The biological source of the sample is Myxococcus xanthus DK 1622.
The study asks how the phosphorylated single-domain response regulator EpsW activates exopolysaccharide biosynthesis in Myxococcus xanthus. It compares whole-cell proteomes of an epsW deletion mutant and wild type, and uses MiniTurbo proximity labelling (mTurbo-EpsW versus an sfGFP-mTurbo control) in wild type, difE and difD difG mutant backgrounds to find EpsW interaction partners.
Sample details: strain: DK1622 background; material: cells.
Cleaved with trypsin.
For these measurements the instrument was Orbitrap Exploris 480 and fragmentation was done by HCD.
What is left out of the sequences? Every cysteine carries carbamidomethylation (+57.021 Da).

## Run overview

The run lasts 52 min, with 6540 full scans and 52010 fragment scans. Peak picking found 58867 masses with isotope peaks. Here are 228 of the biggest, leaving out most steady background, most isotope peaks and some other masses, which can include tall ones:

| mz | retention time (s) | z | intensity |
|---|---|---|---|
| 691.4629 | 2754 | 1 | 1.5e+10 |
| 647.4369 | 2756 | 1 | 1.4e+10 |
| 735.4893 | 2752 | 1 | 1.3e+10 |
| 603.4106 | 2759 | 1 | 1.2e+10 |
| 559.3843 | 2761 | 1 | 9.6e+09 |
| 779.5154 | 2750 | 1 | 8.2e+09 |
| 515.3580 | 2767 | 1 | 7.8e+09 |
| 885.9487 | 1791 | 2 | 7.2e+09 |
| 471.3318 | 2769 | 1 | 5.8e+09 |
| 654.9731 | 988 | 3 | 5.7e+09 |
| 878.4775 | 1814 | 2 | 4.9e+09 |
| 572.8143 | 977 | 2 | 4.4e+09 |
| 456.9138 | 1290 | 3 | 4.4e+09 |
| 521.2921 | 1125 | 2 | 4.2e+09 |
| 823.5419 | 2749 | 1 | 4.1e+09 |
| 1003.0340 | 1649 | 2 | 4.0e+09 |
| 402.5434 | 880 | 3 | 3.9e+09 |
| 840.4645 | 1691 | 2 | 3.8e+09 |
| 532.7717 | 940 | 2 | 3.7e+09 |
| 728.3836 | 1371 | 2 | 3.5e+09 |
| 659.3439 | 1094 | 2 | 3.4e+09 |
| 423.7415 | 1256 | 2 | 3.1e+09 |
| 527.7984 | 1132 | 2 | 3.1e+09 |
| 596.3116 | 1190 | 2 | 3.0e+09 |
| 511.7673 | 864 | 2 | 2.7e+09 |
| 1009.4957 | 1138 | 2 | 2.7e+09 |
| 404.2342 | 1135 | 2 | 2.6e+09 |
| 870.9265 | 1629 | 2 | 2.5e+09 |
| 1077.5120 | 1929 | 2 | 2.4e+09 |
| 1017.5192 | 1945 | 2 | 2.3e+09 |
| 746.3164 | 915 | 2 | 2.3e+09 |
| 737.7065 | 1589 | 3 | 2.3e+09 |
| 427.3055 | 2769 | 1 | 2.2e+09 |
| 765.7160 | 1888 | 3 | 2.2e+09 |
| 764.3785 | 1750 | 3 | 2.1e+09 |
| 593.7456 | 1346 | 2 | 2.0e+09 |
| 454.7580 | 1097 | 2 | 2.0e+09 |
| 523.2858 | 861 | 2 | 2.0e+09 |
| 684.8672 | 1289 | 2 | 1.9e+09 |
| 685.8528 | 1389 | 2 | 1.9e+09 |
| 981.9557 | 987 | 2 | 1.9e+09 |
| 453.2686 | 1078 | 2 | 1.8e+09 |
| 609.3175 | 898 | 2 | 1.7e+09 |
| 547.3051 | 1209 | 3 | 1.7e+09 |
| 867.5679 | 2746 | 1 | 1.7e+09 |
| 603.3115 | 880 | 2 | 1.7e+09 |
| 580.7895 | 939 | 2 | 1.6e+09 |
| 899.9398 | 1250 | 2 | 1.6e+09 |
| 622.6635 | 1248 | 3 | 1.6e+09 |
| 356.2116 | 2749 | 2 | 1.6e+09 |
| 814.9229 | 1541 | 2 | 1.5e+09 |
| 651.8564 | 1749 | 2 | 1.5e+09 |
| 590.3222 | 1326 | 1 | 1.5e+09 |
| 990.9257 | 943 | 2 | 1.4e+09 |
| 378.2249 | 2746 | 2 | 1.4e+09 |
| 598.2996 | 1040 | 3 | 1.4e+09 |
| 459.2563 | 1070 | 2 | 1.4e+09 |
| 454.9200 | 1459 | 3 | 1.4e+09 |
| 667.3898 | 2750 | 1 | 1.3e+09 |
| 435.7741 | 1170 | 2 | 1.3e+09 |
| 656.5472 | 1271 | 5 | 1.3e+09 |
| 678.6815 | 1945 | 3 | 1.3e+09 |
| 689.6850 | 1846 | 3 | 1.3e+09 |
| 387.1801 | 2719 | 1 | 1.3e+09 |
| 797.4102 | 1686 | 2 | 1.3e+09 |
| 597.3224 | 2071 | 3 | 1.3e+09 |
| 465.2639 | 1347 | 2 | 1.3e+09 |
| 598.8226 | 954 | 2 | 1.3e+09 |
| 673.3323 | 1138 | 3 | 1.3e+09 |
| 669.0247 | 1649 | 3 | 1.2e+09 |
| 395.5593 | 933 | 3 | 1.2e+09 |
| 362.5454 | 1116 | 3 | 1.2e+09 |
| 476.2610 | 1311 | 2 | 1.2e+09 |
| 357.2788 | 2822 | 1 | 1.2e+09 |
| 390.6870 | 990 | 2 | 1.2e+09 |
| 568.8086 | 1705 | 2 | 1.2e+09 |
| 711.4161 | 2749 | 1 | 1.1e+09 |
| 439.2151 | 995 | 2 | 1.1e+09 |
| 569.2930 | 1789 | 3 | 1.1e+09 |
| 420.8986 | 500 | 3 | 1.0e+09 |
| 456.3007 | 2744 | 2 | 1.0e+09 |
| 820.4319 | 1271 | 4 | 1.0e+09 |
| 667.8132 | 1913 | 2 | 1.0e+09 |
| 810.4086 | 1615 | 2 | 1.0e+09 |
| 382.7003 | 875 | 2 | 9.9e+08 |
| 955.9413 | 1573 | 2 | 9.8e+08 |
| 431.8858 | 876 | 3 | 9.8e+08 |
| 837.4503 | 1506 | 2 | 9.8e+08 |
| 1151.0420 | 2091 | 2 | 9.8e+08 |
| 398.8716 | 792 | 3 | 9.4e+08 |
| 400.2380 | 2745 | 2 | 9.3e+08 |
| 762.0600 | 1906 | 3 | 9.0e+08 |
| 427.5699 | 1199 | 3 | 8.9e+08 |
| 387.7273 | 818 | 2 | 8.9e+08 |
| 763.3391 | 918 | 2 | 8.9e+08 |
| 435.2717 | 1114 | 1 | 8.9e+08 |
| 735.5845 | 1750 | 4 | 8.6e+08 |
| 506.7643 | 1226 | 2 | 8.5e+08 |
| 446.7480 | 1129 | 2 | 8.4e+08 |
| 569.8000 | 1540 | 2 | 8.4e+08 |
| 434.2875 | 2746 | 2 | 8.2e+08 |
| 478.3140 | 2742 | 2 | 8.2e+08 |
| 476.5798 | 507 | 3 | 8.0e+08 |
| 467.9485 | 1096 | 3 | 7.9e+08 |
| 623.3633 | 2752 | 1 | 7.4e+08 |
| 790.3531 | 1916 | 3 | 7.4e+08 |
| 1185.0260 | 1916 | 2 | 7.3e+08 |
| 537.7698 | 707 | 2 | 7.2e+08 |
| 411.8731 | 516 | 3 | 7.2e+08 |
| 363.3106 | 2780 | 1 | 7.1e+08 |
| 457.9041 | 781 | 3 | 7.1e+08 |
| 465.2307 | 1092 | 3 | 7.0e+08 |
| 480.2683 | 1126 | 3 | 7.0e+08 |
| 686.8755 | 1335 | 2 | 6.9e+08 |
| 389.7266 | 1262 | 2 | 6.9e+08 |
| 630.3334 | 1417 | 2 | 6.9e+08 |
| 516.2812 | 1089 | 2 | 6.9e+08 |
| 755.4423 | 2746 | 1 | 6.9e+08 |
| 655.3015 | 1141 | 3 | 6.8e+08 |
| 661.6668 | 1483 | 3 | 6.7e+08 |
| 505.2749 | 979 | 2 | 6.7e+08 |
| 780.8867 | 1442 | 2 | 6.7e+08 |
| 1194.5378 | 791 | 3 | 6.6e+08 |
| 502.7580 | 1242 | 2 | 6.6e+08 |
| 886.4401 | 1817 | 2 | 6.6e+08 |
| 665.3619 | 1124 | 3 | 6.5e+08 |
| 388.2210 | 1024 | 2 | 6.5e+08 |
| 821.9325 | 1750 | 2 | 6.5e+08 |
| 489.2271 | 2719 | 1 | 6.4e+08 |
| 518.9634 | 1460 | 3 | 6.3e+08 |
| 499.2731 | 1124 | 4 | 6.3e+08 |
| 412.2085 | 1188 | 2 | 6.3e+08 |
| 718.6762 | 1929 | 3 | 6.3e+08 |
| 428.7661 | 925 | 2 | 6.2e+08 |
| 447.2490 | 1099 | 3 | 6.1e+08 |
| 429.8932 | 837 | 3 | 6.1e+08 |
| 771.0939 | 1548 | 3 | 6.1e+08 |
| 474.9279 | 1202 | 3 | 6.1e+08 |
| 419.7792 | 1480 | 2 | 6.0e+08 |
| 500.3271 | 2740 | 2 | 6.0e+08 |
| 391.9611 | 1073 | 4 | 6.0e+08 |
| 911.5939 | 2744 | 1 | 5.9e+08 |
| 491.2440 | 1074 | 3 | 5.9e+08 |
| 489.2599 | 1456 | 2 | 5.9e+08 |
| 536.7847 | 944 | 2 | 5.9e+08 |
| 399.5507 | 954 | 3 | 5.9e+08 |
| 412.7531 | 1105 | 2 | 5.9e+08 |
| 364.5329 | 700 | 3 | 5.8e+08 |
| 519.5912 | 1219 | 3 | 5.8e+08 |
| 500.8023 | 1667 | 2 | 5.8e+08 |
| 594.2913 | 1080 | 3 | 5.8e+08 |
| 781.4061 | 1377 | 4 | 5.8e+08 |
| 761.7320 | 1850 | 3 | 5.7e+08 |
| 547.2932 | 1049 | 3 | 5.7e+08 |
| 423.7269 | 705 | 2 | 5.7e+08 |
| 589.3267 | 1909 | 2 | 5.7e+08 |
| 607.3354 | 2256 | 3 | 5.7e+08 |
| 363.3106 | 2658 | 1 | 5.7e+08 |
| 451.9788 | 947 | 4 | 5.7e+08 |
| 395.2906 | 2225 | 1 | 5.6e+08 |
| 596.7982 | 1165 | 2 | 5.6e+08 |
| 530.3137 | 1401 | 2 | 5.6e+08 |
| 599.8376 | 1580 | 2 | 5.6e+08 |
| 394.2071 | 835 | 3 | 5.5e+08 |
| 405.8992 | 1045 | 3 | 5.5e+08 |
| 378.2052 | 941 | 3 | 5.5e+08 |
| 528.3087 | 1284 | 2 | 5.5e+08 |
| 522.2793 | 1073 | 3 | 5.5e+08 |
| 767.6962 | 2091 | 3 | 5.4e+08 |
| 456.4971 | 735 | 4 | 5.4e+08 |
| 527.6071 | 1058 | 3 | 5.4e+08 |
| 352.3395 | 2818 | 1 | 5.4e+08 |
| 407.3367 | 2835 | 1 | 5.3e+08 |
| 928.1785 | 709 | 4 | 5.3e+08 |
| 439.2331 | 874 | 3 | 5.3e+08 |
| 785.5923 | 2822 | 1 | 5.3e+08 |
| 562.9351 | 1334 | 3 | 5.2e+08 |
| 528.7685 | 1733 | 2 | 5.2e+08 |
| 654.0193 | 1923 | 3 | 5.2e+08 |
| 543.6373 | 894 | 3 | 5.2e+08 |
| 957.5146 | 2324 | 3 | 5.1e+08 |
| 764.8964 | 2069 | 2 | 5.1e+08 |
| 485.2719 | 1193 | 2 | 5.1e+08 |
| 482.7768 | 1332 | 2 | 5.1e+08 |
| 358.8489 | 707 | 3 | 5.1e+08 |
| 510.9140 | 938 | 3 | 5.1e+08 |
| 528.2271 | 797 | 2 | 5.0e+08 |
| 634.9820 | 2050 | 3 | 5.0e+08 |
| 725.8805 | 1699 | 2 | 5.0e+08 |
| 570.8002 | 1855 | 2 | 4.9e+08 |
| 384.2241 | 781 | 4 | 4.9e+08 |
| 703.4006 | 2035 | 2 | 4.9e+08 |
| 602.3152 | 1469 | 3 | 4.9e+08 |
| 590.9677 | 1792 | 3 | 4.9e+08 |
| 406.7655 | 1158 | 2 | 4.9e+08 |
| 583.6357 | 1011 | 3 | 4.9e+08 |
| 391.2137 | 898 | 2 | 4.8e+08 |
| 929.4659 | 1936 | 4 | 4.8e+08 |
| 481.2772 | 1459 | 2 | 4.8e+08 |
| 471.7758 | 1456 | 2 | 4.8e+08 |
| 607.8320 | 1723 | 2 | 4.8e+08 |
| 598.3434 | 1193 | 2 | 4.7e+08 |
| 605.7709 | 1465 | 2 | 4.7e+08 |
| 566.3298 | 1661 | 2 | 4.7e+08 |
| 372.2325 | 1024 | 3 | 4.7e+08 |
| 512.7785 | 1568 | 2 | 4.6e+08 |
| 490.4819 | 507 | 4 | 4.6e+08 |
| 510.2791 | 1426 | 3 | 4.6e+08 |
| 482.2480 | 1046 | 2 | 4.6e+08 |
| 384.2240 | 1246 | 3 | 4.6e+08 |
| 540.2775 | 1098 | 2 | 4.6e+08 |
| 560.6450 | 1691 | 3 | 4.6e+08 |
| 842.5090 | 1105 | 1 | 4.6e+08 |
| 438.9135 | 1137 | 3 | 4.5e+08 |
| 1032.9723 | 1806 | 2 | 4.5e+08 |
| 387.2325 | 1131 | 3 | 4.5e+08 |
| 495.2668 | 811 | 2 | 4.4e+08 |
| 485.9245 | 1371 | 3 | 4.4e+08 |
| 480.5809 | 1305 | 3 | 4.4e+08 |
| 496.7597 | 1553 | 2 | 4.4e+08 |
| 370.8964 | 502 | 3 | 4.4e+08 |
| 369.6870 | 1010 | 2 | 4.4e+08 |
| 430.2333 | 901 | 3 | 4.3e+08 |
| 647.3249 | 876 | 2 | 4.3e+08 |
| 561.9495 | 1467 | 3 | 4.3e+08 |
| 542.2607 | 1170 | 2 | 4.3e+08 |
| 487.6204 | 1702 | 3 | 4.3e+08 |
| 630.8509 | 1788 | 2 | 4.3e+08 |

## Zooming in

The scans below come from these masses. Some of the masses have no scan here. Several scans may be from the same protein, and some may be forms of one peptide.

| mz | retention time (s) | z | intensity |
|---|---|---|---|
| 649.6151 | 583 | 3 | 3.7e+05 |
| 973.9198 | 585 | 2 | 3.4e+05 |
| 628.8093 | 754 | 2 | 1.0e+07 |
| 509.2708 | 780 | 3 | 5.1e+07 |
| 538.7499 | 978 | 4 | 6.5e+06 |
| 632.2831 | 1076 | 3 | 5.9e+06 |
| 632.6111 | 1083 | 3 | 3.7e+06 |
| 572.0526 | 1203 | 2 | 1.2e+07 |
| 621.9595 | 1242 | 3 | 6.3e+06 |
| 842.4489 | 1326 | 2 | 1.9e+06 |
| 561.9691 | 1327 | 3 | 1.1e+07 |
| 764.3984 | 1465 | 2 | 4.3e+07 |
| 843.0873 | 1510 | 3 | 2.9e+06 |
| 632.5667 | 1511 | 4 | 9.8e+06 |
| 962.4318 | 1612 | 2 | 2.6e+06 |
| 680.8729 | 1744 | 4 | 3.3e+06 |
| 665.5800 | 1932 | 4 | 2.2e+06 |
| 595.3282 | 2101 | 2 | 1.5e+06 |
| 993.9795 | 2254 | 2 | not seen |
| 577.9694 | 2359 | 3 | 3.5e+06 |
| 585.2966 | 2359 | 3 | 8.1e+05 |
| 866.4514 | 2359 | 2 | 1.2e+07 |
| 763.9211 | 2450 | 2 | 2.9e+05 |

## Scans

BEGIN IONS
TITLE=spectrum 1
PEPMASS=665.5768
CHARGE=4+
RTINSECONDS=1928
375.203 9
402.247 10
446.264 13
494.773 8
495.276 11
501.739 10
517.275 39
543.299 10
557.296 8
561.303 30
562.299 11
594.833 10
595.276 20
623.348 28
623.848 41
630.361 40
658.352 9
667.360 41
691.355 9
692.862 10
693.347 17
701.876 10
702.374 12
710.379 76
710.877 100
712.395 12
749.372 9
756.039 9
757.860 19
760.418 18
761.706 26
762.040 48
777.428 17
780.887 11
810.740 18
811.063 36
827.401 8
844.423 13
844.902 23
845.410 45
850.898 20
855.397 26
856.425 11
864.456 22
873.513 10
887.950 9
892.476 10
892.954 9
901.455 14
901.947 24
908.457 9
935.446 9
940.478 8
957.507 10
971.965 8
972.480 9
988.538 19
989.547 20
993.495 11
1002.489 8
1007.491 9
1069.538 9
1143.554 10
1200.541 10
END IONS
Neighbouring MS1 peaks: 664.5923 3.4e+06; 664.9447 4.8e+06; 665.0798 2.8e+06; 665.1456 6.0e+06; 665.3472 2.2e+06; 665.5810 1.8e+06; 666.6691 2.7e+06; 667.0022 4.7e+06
Identified fragments: {"446.26": "y4", "1143.55": "y10", "757.86": "y13++", "850.90": "y14++", "971.97": "y16++", "761.71": "y19+++", "810.74": "y20+++", "375.20": "b3", "844.42": "b7", "957.51": "b8", "693.35": "b11++", "827.40": "b7-NH3", "940.48": "b8-NH3", "749.37": "b12-NH3++", "762.04": "y19+++ iso1"}
Sequence: LNFPDKEIWELEHTCALDVAEK isolated at M+2
Estimated probability: 80%
Alternatives: other, probability 20%
Protein: DNA-binding protein AsgB (asgB, Q1D899), if the peptide is right

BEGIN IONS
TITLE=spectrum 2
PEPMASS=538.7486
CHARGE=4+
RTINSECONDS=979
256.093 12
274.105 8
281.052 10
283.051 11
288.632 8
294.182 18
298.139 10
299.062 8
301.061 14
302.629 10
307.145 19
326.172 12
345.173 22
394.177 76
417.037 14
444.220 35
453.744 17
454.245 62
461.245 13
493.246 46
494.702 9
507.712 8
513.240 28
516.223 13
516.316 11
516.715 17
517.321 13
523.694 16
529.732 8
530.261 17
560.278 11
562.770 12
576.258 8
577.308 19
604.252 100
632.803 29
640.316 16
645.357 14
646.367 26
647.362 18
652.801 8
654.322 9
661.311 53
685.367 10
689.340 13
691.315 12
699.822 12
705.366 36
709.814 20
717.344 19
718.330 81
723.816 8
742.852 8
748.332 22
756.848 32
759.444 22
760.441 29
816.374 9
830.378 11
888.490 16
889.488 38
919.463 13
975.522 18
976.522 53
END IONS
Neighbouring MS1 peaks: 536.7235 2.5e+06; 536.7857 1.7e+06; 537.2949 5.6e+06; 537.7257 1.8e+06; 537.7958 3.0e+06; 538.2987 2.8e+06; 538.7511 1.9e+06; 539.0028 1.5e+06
Identified fragments: {"307.15": "y2", "394.18": "y3", "493.25": "y4", "640.32": "y5", "632.80": "y10++", "661.31": "y11++", "718.33": "y12++", "444.22": "b4", "604.25": "b5", "302.63": "b5++", "717.34": "b6", "699.82": "b12++", "756.85": "b13++", "830.38": "b14++", "652.80": "y11-NH3++", "709.81": "y12-NH3++", "562.77": "b10-NH3++", "691.32": "b12-NH3++", "748.33": "b13-NH3++", "576.26": "a5", "689.34": "a6"}
Sequence: TRADCINGPRPCNFVSCK
Estimated probability: 90%
Protein: DNA-binding protein AsgB (asgB, Q1D899)

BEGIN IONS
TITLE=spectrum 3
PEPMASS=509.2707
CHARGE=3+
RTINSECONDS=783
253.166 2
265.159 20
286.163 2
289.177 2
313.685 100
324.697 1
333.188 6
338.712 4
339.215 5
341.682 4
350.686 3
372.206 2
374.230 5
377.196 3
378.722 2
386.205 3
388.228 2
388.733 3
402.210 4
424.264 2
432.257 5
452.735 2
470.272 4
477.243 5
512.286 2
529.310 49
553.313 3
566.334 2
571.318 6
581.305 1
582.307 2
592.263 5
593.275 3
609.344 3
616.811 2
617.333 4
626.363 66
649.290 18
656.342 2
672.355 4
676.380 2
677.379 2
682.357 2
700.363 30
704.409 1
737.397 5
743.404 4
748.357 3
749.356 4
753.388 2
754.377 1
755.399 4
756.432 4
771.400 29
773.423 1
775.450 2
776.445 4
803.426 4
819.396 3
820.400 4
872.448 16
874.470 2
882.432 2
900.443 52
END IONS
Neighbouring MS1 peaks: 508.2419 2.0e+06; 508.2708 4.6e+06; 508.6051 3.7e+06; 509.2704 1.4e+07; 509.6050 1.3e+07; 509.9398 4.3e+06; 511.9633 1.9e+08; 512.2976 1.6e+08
Identified fragments: {"333.19": "y3", "432.26": "y4", "529.31": "y5", "265.16": "y5++", "626.36": "y6", "313.69": "y6++", "755.40": "y7", "470.27": "b4", "571.32": "b5", "286.16": "b5++", "700.36": "b6", "350.69": "b6++", "771.40": "b7", "386.21": "b7++", "900.44": "b8", "512.29": "y5-NH3", "737.40": "y7-H2O", "253.17": "b2-NH3", "553.31": "b5-H2O", "682.36": "b6-H2O", "341.68": "b6-H2O++", "753.39": "b7-H2O", "754.38": "b7-NH3", "377.20": "b7-H2O++", "882.43": "b8-H2O", "743.40": "a7", "872.45": "a8"}
Sequence: LREATEAEPPVSAR
Estimated probability: 99%
Protein: DNA-binding protein AsgB (asgB, Q1D899)

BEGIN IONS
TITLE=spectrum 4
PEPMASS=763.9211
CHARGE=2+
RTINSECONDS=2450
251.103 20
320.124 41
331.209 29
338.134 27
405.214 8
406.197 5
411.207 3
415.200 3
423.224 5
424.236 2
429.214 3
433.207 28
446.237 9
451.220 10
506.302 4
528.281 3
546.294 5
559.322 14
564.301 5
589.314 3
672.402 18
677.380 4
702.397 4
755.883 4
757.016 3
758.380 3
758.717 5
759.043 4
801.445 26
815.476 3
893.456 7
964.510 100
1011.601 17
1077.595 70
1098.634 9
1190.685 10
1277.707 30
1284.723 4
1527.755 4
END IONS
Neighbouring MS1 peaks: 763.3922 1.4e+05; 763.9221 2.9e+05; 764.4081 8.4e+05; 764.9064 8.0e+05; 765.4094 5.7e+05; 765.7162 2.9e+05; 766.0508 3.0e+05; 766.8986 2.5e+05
Identified fragments: {"589.31": "y6", "702.40": "y7", "815.48": "y8", "1011.60": "y10", "506.30": "y10++", "1098.63": "y11", "1284.72": "y12", "429.21": "b3", "411.21": "b3-H2O"}
Sequence: ELWSPVLLWAGGAK
Estimated probability: 90%
Protein: 1-acyl-sn-glycerol-3-phosphate acyltransferase (MXAN_3330, Q1D744)

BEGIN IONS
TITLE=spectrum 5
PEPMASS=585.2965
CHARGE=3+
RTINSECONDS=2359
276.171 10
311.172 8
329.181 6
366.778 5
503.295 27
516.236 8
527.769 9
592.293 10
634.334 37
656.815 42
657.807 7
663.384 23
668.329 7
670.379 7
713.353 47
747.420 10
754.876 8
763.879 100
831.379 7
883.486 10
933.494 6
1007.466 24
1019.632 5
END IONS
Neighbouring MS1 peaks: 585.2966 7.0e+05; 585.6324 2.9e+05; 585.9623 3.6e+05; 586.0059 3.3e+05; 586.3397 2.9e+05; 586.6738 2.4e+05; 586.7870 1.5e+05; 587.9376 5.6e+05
Identified fragments: {"276.17": "y2", "503.30": "y4", "634.33": "y5", "747.42": "y6", "527.77": "y9++", "592.29": "y10++", "656.82": "y11++", "713.35": "y12++", "763.88": "y13++", "329.18": "b4", "1007.47": "b10", "754.88": "y13-H2O++", "311.17": "b4-H2O"}
Sequence: GGITLEEVGEIMNLTR plus a sodium ion in place of a proton (+21.982 Da), site not determined
Estimated probability: 90%
Protein: DNA-binding protein AsgB (asgB, Q1D899)

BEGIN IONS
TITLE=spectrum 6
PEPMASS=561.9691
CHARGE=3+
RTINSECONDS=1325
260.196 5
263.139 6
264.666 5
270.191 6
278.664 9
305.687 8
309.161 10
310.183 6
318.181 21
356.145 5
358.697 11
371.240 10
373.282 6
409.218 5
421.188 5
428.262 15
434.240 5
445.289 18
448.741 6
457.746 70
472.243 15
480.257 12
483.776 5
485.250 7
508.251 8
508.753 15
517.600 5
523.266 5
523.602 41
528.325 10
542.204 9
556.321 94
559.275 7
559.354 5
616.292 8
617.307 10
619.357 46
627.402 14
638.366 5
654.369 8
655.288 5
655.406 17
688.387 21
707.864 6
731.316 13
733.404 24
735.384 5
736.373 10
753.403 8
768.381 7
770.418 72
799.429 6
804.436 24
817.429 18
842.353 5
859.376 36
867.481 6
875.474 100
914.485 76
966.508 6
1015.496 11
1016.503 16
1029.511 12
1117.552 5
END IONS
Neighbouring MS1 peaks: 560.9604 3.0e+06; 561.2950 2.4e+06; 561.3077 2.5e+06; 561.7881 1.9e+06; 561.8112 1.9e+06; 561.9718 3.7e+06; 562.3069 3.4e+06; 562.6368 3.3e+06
Identified fragments: {"260.20": "y2", "373.28": "y3", "688.39": "y6", "817.43": "y7", "409.22": "y7++", "914.49": "y8", "457.75": "y8++", "1029.51": "y9", "707.86": "y13++", "472.24": "y13+++", "270.19": "b2", "371.24": "b3", "428.26": "b4", "556.32": "b5", "278.66": "b5++", "770.42": "b7", "434.24": "b8++", "799.43": "y7-H2O", "448.74": "y8-H2O++", "638.37": "b6-NH3", "528.33": "a5", "356.15": "PEE internal"}
Sequence: RLTGQVDPEEADLLK
Estimated probability: 99%
Protein: DNA-binding protein AsgB (asgB, Q1D899)
Likely also present: YVQDMYFR, 2+, precursor 561.26. Ions: b2 263.14, y3 485.25, y4 616.29, y5 731.32, y6 859.38

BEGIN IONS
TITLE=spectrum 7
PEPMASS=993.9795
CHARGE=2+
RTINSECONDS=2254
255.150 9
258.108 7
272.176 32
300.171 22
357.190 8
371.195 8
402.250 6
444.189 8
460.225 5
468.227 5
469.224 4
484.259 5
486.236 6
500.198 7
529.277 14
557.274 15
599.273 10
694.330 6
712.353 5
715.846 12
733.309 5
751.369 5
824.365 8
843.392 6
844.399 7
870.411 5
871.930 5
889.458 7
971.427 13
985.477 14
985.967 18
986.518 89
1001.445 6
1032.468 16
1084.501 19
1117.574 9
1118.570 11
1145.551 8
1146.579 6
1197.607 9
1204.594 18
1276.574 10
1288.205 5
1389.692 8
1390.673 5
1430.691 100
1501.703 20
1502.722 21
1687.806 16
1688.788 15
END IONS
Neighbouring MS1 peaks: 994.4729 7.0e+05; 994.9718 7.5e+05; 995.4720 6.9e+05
Identified fragments: {"402.25": "y4", "889.46": "y8", "986.52": "y9", "1117.57": "y10", "1204.59": "y11", "1430.69": "y13", "715.85": "y13++", "1501.70": "y14", "751.37": "y14++", "1687.81": "y16", "844.40": "y16++", "300.17": "b2", "357.19": "b3", "486.24": "b4", "557.27": "b5", "870.41": "b8", "1001.45": "b9", "468.23": "b4-H2O", "272.18": "a2", "529.28": "a5", "985.48": "parent-NH3++", "258.11": "GEA internal", "371.20": "LGEA internal", "1118.57": "y10 iso1"}
Sequence: WLGEAPESMPGPWFGGIR
Estimated probability: 99%
Protein: isochorismate synthase (MXAN_3527, Q1D6K2)

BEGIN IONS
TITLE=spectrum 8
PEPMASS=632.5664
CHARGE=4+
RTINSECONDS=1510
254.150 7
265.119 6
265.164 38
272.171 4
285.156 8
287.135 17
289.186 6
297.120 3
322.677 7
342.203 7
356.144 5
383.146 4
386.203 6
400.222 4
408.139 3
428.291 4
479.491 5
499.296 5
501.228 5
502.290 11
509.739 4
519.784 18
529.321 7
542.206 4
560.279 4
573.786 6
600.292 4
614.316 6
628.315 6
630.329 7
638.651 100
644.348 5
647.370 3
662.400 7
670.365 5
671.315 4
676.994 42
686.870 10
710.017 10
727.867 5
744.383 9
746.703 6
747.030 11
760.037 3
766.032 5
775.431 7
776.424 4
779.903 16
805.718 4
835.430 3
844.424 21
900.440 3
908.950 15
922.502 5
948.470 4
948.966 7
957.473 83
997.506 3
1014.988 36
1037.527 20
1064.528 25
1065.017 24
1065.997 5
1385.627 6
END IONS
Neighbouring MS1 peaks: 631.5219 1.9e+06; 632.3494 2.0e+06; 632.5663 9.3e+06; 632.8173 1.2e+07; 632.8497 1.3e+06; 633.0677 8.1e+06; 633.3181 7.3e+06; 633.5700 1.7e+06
Identified fragments: {"272.17": "y2", "529.32": "y4", "265.16": "y4++", "644.35": "y5", "322.68": "y5++", "509.74": "y8++", "573.79": "y9++", "630.33": "y10++", "686.87": "y11++", "744.38": "y12++", "779.90": "y13++", "844.42": "y14++", "908.95": "y15++", "957.47": "y16++", "638.65": "y16+++", "1014.99": "y17++", "676.99": "y17+++", "1064.53": "y18++", "710.02": "y18+++", "400.22": "b4", "614.32": "b6", "501.23": "y8-NH3++", "900.44": "y15-NH3++", "948.47": "y16-H2O++", "948.97": "y16-NH3++", "254.15": "b3-H2O", "628.32": "parent-NH3++++", "285.16": "GQV internal", "287.14": "TGQ internal", "342.20": "DLL internal", "356.14": "PEE internal", "386.20": "TGQV internal", "542.21": "PEEAD internal"}
Sequence: LTGQVDPEEADLLKQMDDTRPR
Estimated probability: 99%
Protein: DNA-binding protein AsgB (asgB, Q1D899)

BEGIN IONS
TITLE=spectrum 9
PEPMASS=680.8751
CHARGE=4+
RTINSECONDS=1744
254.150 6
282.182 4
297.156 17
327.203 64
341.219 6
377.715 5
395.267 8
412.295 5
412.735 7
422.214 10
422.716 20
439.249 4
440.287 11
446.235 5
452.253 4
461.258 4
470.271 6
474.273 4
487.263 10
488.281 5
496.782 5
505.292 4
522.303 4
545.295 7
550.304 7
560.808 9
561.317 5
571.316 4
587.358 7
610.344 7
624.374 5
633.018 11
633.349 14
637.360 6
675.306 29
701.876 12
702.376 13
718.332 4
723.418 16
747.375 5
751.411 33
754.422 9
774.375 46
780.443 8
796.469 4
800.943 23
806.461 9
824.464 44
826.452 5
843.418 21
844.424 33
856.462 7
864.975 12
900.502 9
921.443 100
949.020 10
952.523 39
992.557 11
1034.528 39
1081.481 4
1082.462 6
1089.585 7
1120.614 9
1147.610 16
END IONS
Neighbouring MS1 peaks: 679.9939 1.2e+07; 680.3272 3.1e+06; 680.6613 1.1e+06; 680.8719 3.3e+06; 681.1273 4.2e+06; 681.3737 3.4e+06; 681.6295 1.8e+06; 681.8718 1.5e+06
Identified fragments: {"487.26": "y5", "754.42": "y8", "377.72": "y8++", "952.52": "y10", "1089.59": "y11", "545.30": "y11++", "637.36": "y13++", "701.88": "y14++", "751.41": "y15++", "800.94": "y16++", "864.98": "y17++", "900.50": "y18++", "949.02": "y19++", "633.02": "y19+++", "470.27": "b4", "723.42": "b7", "824.46": "b8", "412.74": "b8++", "461.26": "b9++", "992.56": "b10", "496.78": "b10++", "1120.61": "b11", "560.81": "b11++", "610.34": "b12++", "856.46": "y17-NH3++", "550.30": "b5-NH3", "806.46": "b8-H2O", "796.47": "a8", "254.15": "PGV internal", "297.16": "PAQ internal", "452.25": "PGVTP internal", "633.35": "y19+++ iso1", "702.38": "y14++ iso1"}
Sequence: AELRPGVTPAQVVEALHPTPAVGGTPR
Estimated probability: 99%
Protein: isochorismate synthase (MXAN_3527, Q1D6K2)
Likely also present: VNLLFVNDAEAR, 2+, precursor 680.87. Ions: b3 327.20, b4 440.29, y4 446.24, b5 587.36, y6 675.31, y7 774.38, y8 921.44, y9 1034.53, y10 1147.61

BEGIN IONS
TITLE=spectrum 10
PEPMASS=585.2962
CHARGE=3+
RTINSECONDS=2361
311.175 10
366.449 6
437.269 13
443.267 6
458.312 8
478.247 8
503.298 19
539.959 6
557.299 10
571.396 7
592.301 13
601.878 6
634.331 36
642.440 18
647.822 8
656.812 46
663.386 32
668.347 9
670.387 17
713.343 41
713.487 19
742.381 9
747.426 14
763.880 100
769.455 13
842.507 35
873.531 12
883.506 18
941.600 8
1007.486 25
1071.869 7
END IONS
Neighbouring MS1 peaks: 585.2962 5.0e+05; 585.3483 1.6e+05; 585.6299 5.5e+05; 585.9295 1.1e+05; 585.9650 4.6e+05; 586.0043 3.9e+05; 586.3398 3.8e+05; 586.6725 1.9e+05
Identified fragments: {"503.30": "y4", "634.33": "y5", "747.43": "y6", "592.30": "y10++", "656.81": "y11++", "713.34": "y12++", "763.88": "y13++", "311.18": "b4-H2O"}
Sequence: GGITLEEVGEIMNLTR + a sodium ion in place of a proton (+21.982 Da) (site open)
Estimated probability: 40%
Alternatives: other, probability 60%
Protein: DNA-binding protein AsgB (asgB, Q1D899), if the peptide is right

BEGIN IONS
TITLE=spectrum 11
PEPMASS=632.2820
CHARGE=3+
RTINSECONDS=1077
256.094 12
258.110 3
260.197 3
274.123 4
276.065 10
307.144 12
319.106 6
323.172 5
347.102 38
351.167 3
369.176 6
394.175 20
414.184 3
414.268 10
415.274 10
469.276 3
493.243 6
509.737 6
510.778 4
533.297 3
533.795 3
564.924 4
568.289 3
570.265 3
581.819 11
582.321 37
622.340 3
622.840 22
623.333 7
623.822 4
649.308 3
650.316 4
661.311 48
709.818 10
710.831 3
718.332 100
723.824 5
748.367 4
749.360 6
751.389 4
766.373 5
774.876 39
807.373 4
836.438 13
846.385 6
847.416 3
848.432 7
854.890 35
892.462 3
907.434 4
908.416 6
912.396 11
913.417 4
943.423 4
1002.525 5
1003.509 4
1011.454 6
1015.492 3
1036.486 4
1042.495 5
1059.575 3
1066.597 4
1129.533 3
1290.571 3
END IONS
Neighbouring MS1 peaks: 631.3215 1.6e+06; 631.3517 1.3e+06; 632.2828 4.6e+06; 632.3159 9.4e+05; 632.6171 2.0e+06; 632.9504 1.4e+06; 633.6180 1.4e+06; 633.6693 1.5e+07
Against scan 2, this peptide measures about 257.14 Da lighter. The peaks in common include scan 2's y2, y3, y4, y11++ and y12++. Moved by the same mass: that scan's b5 to 347.10 (b3 here).
Identified fragments: {"307.14": "y2", "394.18": "y3", "493.24": "y4", "661.31": "y11++", "718.33": "y12++", "774.88": "y13++", "854.89": "y14++", "570.27": "y14+++", "912.40": "y15++", "347.10": "b3", "709.82": "y12-NH3++", "319.11": "a3", "274.12": "CI internal", "276.07": "DC internal"}
Sequence: ADCINGPRPCNFVSCK
Estimated probability: 99%
Protein: DNA-binding protein AsgB (asgB, Q1D899)

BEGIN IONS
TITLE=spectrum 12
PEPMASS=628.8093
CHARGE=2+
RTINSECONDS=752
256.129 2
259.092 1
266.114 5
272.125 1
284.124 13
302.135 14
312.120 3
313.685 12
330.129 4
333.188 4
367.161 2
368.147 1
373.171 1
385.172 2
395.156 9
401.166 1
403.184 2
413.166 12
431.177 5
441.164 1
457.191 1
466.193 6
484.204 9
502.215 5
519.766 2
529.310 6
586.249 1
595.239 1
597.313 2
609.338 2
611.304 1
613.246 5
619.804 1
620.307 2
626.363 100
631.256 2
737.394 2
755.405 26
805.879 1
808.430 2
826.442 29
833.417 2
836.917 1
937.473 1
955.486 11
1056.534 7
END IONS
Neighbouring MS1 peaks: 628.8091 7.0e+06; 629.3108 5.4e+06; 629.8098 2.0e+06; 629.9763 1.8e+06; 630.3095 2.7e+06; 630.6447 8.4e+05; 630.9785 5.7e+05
Against scan 3, this peptide measures about 269.19 Da lighter. Shared peaks include that scan's y3, y5, y6, y6++ and y7. Moved by the same mass: that scan's b5 to 302.14 (b3 here), b6 to 431.18 (b4 here), b7 to 502.22 (b5 here), b8 to 631.26 (b6 here).
Identified fragments: {"333.19": "y3", "529.31": "y5", "626.36": "y6", "313.69": "y6++", "755.41": "y7", "826.44": "y8", "955.49": "y9", "1056.53": "y10", "302.14": "b3", "431.18": "b4", "502.22": "b5", "631.26": "b6", "609.34": "y6-NH3", "737.39": "y7-H2O", "808.43": "y8-H2O", "937.47": "y9-H2O", "519.77": "y10-H2O++", "284.12": "b3-H2O", "413.17": "b4-H2O", "484.20": "b5-H2O", "613.25": "b6-H2O", "403.18": "a4", "619.80": "parent-H2O++", "312.12": "EAE-H2O internal", "330.13": "EAE internal", "373.17": "ATEA internal", "620.31": "parent-H2O++ iso1"}
Sequence: EATEAEPPVSAR
Estimated probability: 99%
Protein: DNA-binding protein AsgB (asgB, Q1D899)

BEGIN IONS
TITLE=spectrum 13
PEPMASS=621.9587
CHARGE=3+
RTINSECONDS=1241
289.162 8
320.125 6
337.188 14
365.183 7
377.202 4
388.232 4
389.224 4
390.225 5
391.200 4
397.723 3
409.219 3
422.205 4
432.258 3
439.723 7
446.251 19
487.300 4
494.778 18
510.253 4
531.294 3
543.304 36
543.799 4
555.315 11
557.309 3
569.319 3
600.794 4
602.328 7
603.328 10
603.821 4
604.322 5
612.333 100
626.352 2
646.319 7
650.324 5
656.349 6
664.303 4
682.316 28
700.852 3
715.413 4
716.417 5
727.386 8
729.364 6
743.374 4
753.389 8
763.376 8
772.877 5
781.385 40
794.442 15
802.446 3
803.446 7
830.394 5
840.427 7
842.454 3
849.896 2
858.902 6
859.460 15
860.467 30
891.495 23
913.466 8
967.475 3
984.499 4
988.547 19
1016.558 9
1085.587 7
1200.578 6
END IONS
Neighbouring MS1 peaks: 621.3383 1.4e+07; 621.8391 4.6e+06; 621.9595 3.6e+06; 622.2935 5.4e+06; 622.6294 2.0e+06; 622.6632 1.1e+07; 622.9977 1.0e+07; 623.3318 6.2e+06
Identified fragments: {"432.26": "y4", "569.32": "y5", "656.35": "y6", "727.39": "y7", "913.47": "y8", "984.50": "y9", "1200.58": "y11", "600.79": "y11++", "650.32": "y12++", "700.85": "y13++", "729.36": "y14++", "772.88": "y15++", "830.39": "y16++", "858.90": "y17++", "320.13": "b3", "967.48": "y9-NH3", "849.90": "y17-H2O++"}
Sequence: FGDSGTVDTAWASHGVTR
Estimated probability: 90%
Protein: isochorismate synthase (MXAN_3527, Q1D6K2)
Likely also present: HASLTGDVPPPPAAPPDVK, 3+, precursor 622.66. Ions: b4 409.22, y5 555.32, y6 626.35, b7 682.32, b8 781.39, y8 794.44, y9 891.50, y10 988.55

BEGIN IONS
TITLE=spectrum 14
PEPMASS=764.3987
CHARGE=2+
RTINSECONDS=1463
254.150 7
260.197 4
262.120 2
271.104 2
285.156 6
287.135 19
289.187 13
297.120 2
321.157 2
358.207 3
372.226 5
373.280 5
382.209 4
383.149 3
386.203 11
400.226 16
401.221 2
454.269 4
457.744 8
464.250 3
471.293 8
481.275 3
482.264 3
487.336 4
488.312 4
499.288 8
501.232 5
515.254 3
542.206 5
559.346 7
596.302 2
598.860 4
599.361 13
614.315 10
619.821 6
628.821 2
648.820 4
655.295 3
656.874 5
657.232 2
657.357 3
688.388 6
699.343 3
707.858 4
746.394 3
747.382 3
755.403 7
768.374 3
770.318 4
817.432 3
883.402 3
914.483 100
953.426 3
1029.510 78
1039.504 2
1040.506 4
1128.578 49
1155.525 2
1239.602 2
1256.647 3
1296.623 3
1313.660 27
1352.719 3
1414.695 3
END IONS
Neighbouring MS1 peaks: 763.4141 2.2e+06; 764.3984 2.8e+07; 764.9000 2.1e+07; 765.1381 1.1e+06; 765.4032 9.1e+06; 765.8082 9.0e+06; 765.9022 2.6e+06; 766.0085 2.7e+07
Relative to scan 6, the neutral mass is about 156.10 Da lighter. Shared peaks include that scan's y2, y3, y6, y7, y8, y8++, y9 and y13++. Moved by the same mass: scan 6's b7 to 614.32 (b6 here).
Identified fragments: {"260.20": "y2", "373.28": "y3", "488.31": "y4", "559.35": "y5", "688.39": "y6", "817.43": "y7", "914.48": "y8", "457.74": "y8++", "1029.51": "y9", "515.25": "y9++", "1128.58": "y10", "1256.65": "y11", "628.82": "y11++", "1313.66": "y12", "1414.70": "y13", "707.86": "y13++", "499.29": "b5", "614.32": "b6", "1155.53": "b11", "1239.60": "y11-NH3", "619.82": "y11-H2O++", "1296.62": "y12-NH3", "648.82": "y12-NH3++", "699.34": "y13-NH3++", "254.15": "b3-H2O", "382.21": "b4-H2O", "481.28": "b5-H2O", "482.26": "b5-NH3", "596.30": "b6-H2O", "471.29": "a5", "755.40": "parent-H2O++", "285.16": "GQV internal", "287.14": "TGQ internal", "386.20": "TGQV internal", "542.21": "PEEAD internal", "655.30": "PEEADL internal"}
Sequence: LTGQVDPEEADLLK
Estimated probability: 99%
Protein: DNA-binding protein AsgB (asgB, Q1D899)

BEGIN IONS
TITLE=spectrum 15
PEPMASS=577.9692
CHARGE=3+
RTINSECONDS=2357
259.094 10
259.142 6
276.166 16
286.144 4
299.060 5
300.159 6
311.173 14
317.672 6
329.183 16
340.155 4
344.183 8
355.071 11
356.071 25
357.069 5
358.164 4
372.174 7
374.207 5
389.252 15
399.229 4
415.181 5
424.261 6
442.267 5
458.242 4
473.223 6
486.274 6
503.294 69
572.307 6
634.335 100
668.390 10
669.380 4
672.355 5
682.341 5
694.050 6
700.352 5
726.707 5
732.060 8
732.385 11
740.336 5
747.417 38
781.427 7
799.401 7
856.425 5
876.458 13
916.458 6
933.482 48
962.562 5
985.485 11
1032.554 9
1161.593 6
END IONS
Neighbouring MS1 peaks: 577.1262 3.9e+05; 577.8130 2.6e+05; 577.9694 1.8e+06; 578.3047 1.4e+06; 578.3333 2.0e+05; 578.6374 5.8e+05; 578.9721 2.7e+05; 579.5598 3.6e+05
Relative to scan 5, the neutral mass is about 21.98 Da lighter. The peaks in common include that scan's b4, y2, y4, y5 and y6. Moved by the same mass: scan 5's b10 to 985.49.
Identified fragments: {"276.17": "y2", "389.25": "y3", "503.29": "y4", "634.34": "y5", "317.67": "y5++", "747.42": "y6", "374.21": "y6++", "876.46": "y7", "933.48": "y8", "1032.55": "y9", "1161.59": "y10", "329.18": "b4", "442.27": "b5", "700.35": "b7", "985.49": "b10", "259.14": "y2-NH3", "486.27": "y4-NH3", "916.46": "y8-NH3", "458.24": "y8-H2O++", "311.17": "b4-H2O", "424.26": "b5-H2O", "682.34": "b7-H2O", "672.36": "a7", "259.09": "EE internal", "344.18": "TLE internal", "358.16": "EEV internal", "372.17": "LEE internal", "415.18": "EEVG internal", "473.22": "TLEE internal"}
Sequence: GGITLEEVGEIMNLTR
Estimated probability: 99%
Protein: DNA-binding protein AsgB (asgB, Q1D899)

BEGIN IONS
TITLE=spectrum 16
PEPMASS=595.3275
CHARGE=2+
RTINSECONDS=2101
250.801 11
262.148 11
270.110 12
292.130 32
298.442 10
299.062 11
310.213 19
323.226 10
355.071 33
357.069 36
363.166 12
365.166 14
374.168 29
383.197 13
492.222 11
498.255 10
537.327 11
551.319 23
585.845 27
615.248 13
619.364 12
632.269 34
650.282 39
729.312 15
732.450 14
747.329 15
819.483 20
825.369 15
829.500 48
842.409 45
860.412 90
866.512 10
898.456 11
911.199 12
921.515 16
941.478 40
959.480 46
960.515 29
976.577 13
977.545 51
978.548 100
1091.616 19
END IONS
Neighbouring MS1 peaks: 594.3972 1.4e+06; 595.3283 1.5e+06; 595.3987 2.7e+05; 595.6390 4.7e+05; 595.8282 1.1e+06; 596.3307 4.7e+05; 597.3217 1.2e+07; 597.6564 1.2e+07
Identified fragments: none
Sequence: no reliable match

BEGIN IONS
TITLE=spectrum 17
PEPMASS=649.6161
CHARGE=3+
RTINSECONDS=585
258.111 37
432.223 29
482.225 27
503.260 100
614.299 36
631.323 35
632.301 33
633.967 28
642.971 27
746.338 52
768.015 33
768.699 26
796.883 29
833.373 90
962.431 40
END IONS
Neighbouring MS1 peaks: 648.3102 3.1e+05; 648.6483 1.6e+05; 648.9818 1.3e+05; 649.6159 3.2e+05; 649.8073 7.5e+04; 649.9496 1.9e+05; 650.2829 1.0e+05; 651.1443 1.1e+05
Identified fragments: {"432.22": "y3", "503.26": "y4", "631.32": "y5", "746.34": "y6", "833.37": "y7", "962.43": "y8", "614.30": "y5-NH3", "482.23": "b4-NH3", "258.11": "QE internal"}
Sequence: QLQEEGGDQESDQAQER
Estimated probability: 90%
Protein: DNA-binding protein AsgB (asgB, Q1D899)

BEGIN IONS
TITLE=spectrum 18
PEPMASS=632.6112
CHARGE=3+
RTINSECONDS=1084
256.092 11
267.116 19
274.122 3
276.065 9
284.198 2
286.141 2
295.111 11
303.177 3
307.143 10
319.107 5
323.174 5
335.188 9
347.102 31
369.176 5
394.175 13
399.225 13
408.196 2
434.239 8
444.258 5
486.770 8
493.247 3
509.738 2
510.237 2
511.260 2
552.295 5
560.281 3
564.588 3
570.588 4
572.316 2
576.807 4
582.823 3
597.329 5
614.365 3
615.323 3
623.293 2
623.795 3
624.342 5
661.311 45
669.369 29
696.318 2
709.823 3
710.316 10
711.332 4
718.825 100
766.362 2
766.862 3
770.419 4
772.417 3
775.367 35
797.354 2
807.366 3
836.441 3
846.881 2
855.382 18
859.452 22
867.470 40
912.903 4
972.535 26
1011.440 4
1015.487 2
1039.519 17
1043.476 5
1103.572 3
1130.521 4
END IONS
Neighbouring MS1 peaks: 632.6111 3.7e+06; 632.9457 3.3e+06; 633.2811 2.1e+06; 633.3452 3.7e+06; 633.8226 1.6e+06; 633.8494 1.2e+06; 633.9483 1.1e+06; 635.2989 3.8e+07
Against scan 11, this peptide measures about 0.99 Da heavier. The peaks in common include scan 11's b3, y2, y3, y4 and y11++. Shifted by that mass, divided by the ion's charge: scan 11's y12++ to 718.83, y13++ to 775.37, y14++ to 855.38, y14+++ to 570.59, y15++ to 912.90.
Identified fragments: {"307.14": "y2", "394.18": "y3", "493.25": "y4", "1011.44": "y8", "661.31": "y11++", "718.83": "y12++", "775.37": "y13++", "855.38": "y14++", "570.59": "y14+++", "912.90": "y15++", "347.10": "b3", "623.80": "y10-H2O++", "709.82": "y12-H2O++", "710.32": "y12-NH3++", "766.36": "y13-H2O++", "319.11": "a3", "274.12": "CI internal", "276.07": "DC internal", "286.14": "IN(deam)G internal", "766.86": "y13-H2O++ iso1"}
Sequence: ADCIN(deam)GPRPCNFVSCK
Estimated probability: 99%
Protein: DNA-binding protein AsgB (asgB, Q1D899)

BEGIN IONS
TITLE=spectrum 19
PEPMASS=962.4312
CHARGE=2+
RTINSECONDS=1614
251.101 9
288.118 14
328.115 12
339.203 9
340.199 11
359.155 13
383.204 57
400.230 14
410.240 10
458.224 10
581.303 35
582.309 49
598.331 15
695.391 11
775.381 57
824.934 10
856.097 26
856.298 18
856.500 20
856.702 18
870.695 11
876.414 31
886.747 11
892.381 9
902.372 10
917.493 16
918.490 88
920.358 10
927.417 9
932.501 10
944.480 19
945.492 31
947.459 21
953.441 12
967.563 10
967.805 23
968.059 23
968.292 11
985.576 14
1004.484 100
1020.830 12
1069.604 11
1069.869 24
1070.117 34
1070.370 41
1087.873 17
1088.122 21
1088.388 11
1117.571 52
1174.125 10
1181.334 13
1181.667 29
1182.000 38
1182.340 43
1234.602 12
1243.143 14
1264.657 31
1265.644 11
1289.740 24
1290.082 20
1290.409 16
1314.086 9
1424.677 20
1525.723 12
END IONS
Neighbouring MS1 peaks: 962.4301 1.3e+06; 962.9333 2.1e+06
Identified fragments: {"775.38": "y6", "876.41": "y7", "947.46": "y8", "1004.48": "y9", "1117.57": "y10", "1264.66": "y11", "1424.68": "y12", "1525.72": "y13", "902.37": "b8-H2O", "953.44": "parent-H2O++", "328.12": "PDD internal"}
Sequence: APDDTCFLGATPETLCR
Estimated probability: 99%
Protein: isochorismate synthase (MXAN_3527, Q1D6K2)

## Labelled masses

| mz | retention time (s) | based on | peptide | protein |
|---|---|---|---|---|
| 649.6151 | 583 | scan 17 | QLQEEGGDQESDQAQER | asgB |
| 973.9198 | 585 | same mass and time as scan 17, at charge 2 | QLQEEGGDQESDQAQER | asgB |
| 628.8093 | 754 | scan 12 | EATEAEPPVSAR | asgB |
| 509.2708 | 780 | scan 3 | LREATEAEPPVSAR | asgB |
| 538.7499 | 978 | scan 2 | TRADCINGPRPCNFVSCK | asgB |
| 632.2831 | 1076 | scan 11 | ADCINGPRPCNFVSCK | asgB |
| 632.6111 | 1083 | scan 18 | ADCIN(deam)GPRPCNFVSCK | asgB |
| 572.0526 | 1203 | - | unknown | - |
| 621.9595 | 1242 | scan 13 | FGDSGTVDTAWASHGVTR | isochorismate synthase (Q1D6K2) |
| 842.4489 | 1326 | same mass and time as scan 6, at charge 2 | RLTGQVDPEEADLLK | asgB |
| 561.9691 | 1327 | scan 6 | RLTGQVDPEEADLLK | asgB |
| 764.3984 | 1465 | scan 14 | LTGQVDPEEADLLK | asgB |
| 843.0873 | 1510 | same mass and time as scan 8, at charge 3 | LTGQVDPEEADLLKQMDDTRPR | asgB |
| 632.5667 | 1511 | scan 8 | LTGQVDPEEADLLKQMDDTRPR | asgB |
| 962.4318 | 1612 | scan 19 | APDDTCFLGATPETLCR | isochorismate synthase (Q1D6K2) |
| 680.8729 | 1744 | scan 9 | AELRPGVTPAQVVEALHPTPAVGGTPR | isochorismate synthase (Q1D6K2) |
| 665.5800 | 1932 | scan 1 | LNFPDKEIWELEHTCALDVAEK isolated at M+2 (uncertain) | asgB, if the peptide is right |
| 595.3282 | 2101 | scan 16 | unknown | - |
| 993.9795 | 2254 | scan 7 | WLGEAPESMPGPWFGGIR | isochorismate synthase (Q1D6K2) |
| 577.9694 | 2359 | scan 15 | GGITLEEVGEIMNLTR | asgB |
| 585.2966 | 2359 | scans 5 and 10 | GGITLEEVGEIMNLTR + a sodium ion in place of a proton (+21.982 Da) (site open) | asgB |
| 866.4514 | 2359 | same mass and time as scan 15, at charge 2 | GGITLEEVGEIMNLTR | asgB |
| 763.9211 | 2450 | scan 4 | ELWSPVLLWAGGAK | 1-acyl-sn-glycerol-3-phosphate acyltransferase (Q1D744) |

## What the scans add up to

- Scans 2, 3, 5, 6, 8, 11, 12, 14, 15, 17 and 18: 9 peptides of DNA-binding protein AsgB (asgB, Q1D899). These scans cover residues 6-22, 41-81, 119-134 and 148-161 of its 163 residues. Scans 1 and 10 may belong here too.
- Scans 7, 9, 13 and 19: 4 peptides of isochorismate synthase (MXAN_3527, Q1D6K2). These scans cover residues 78-113, 234-250 and 324-350 of its 436 residues.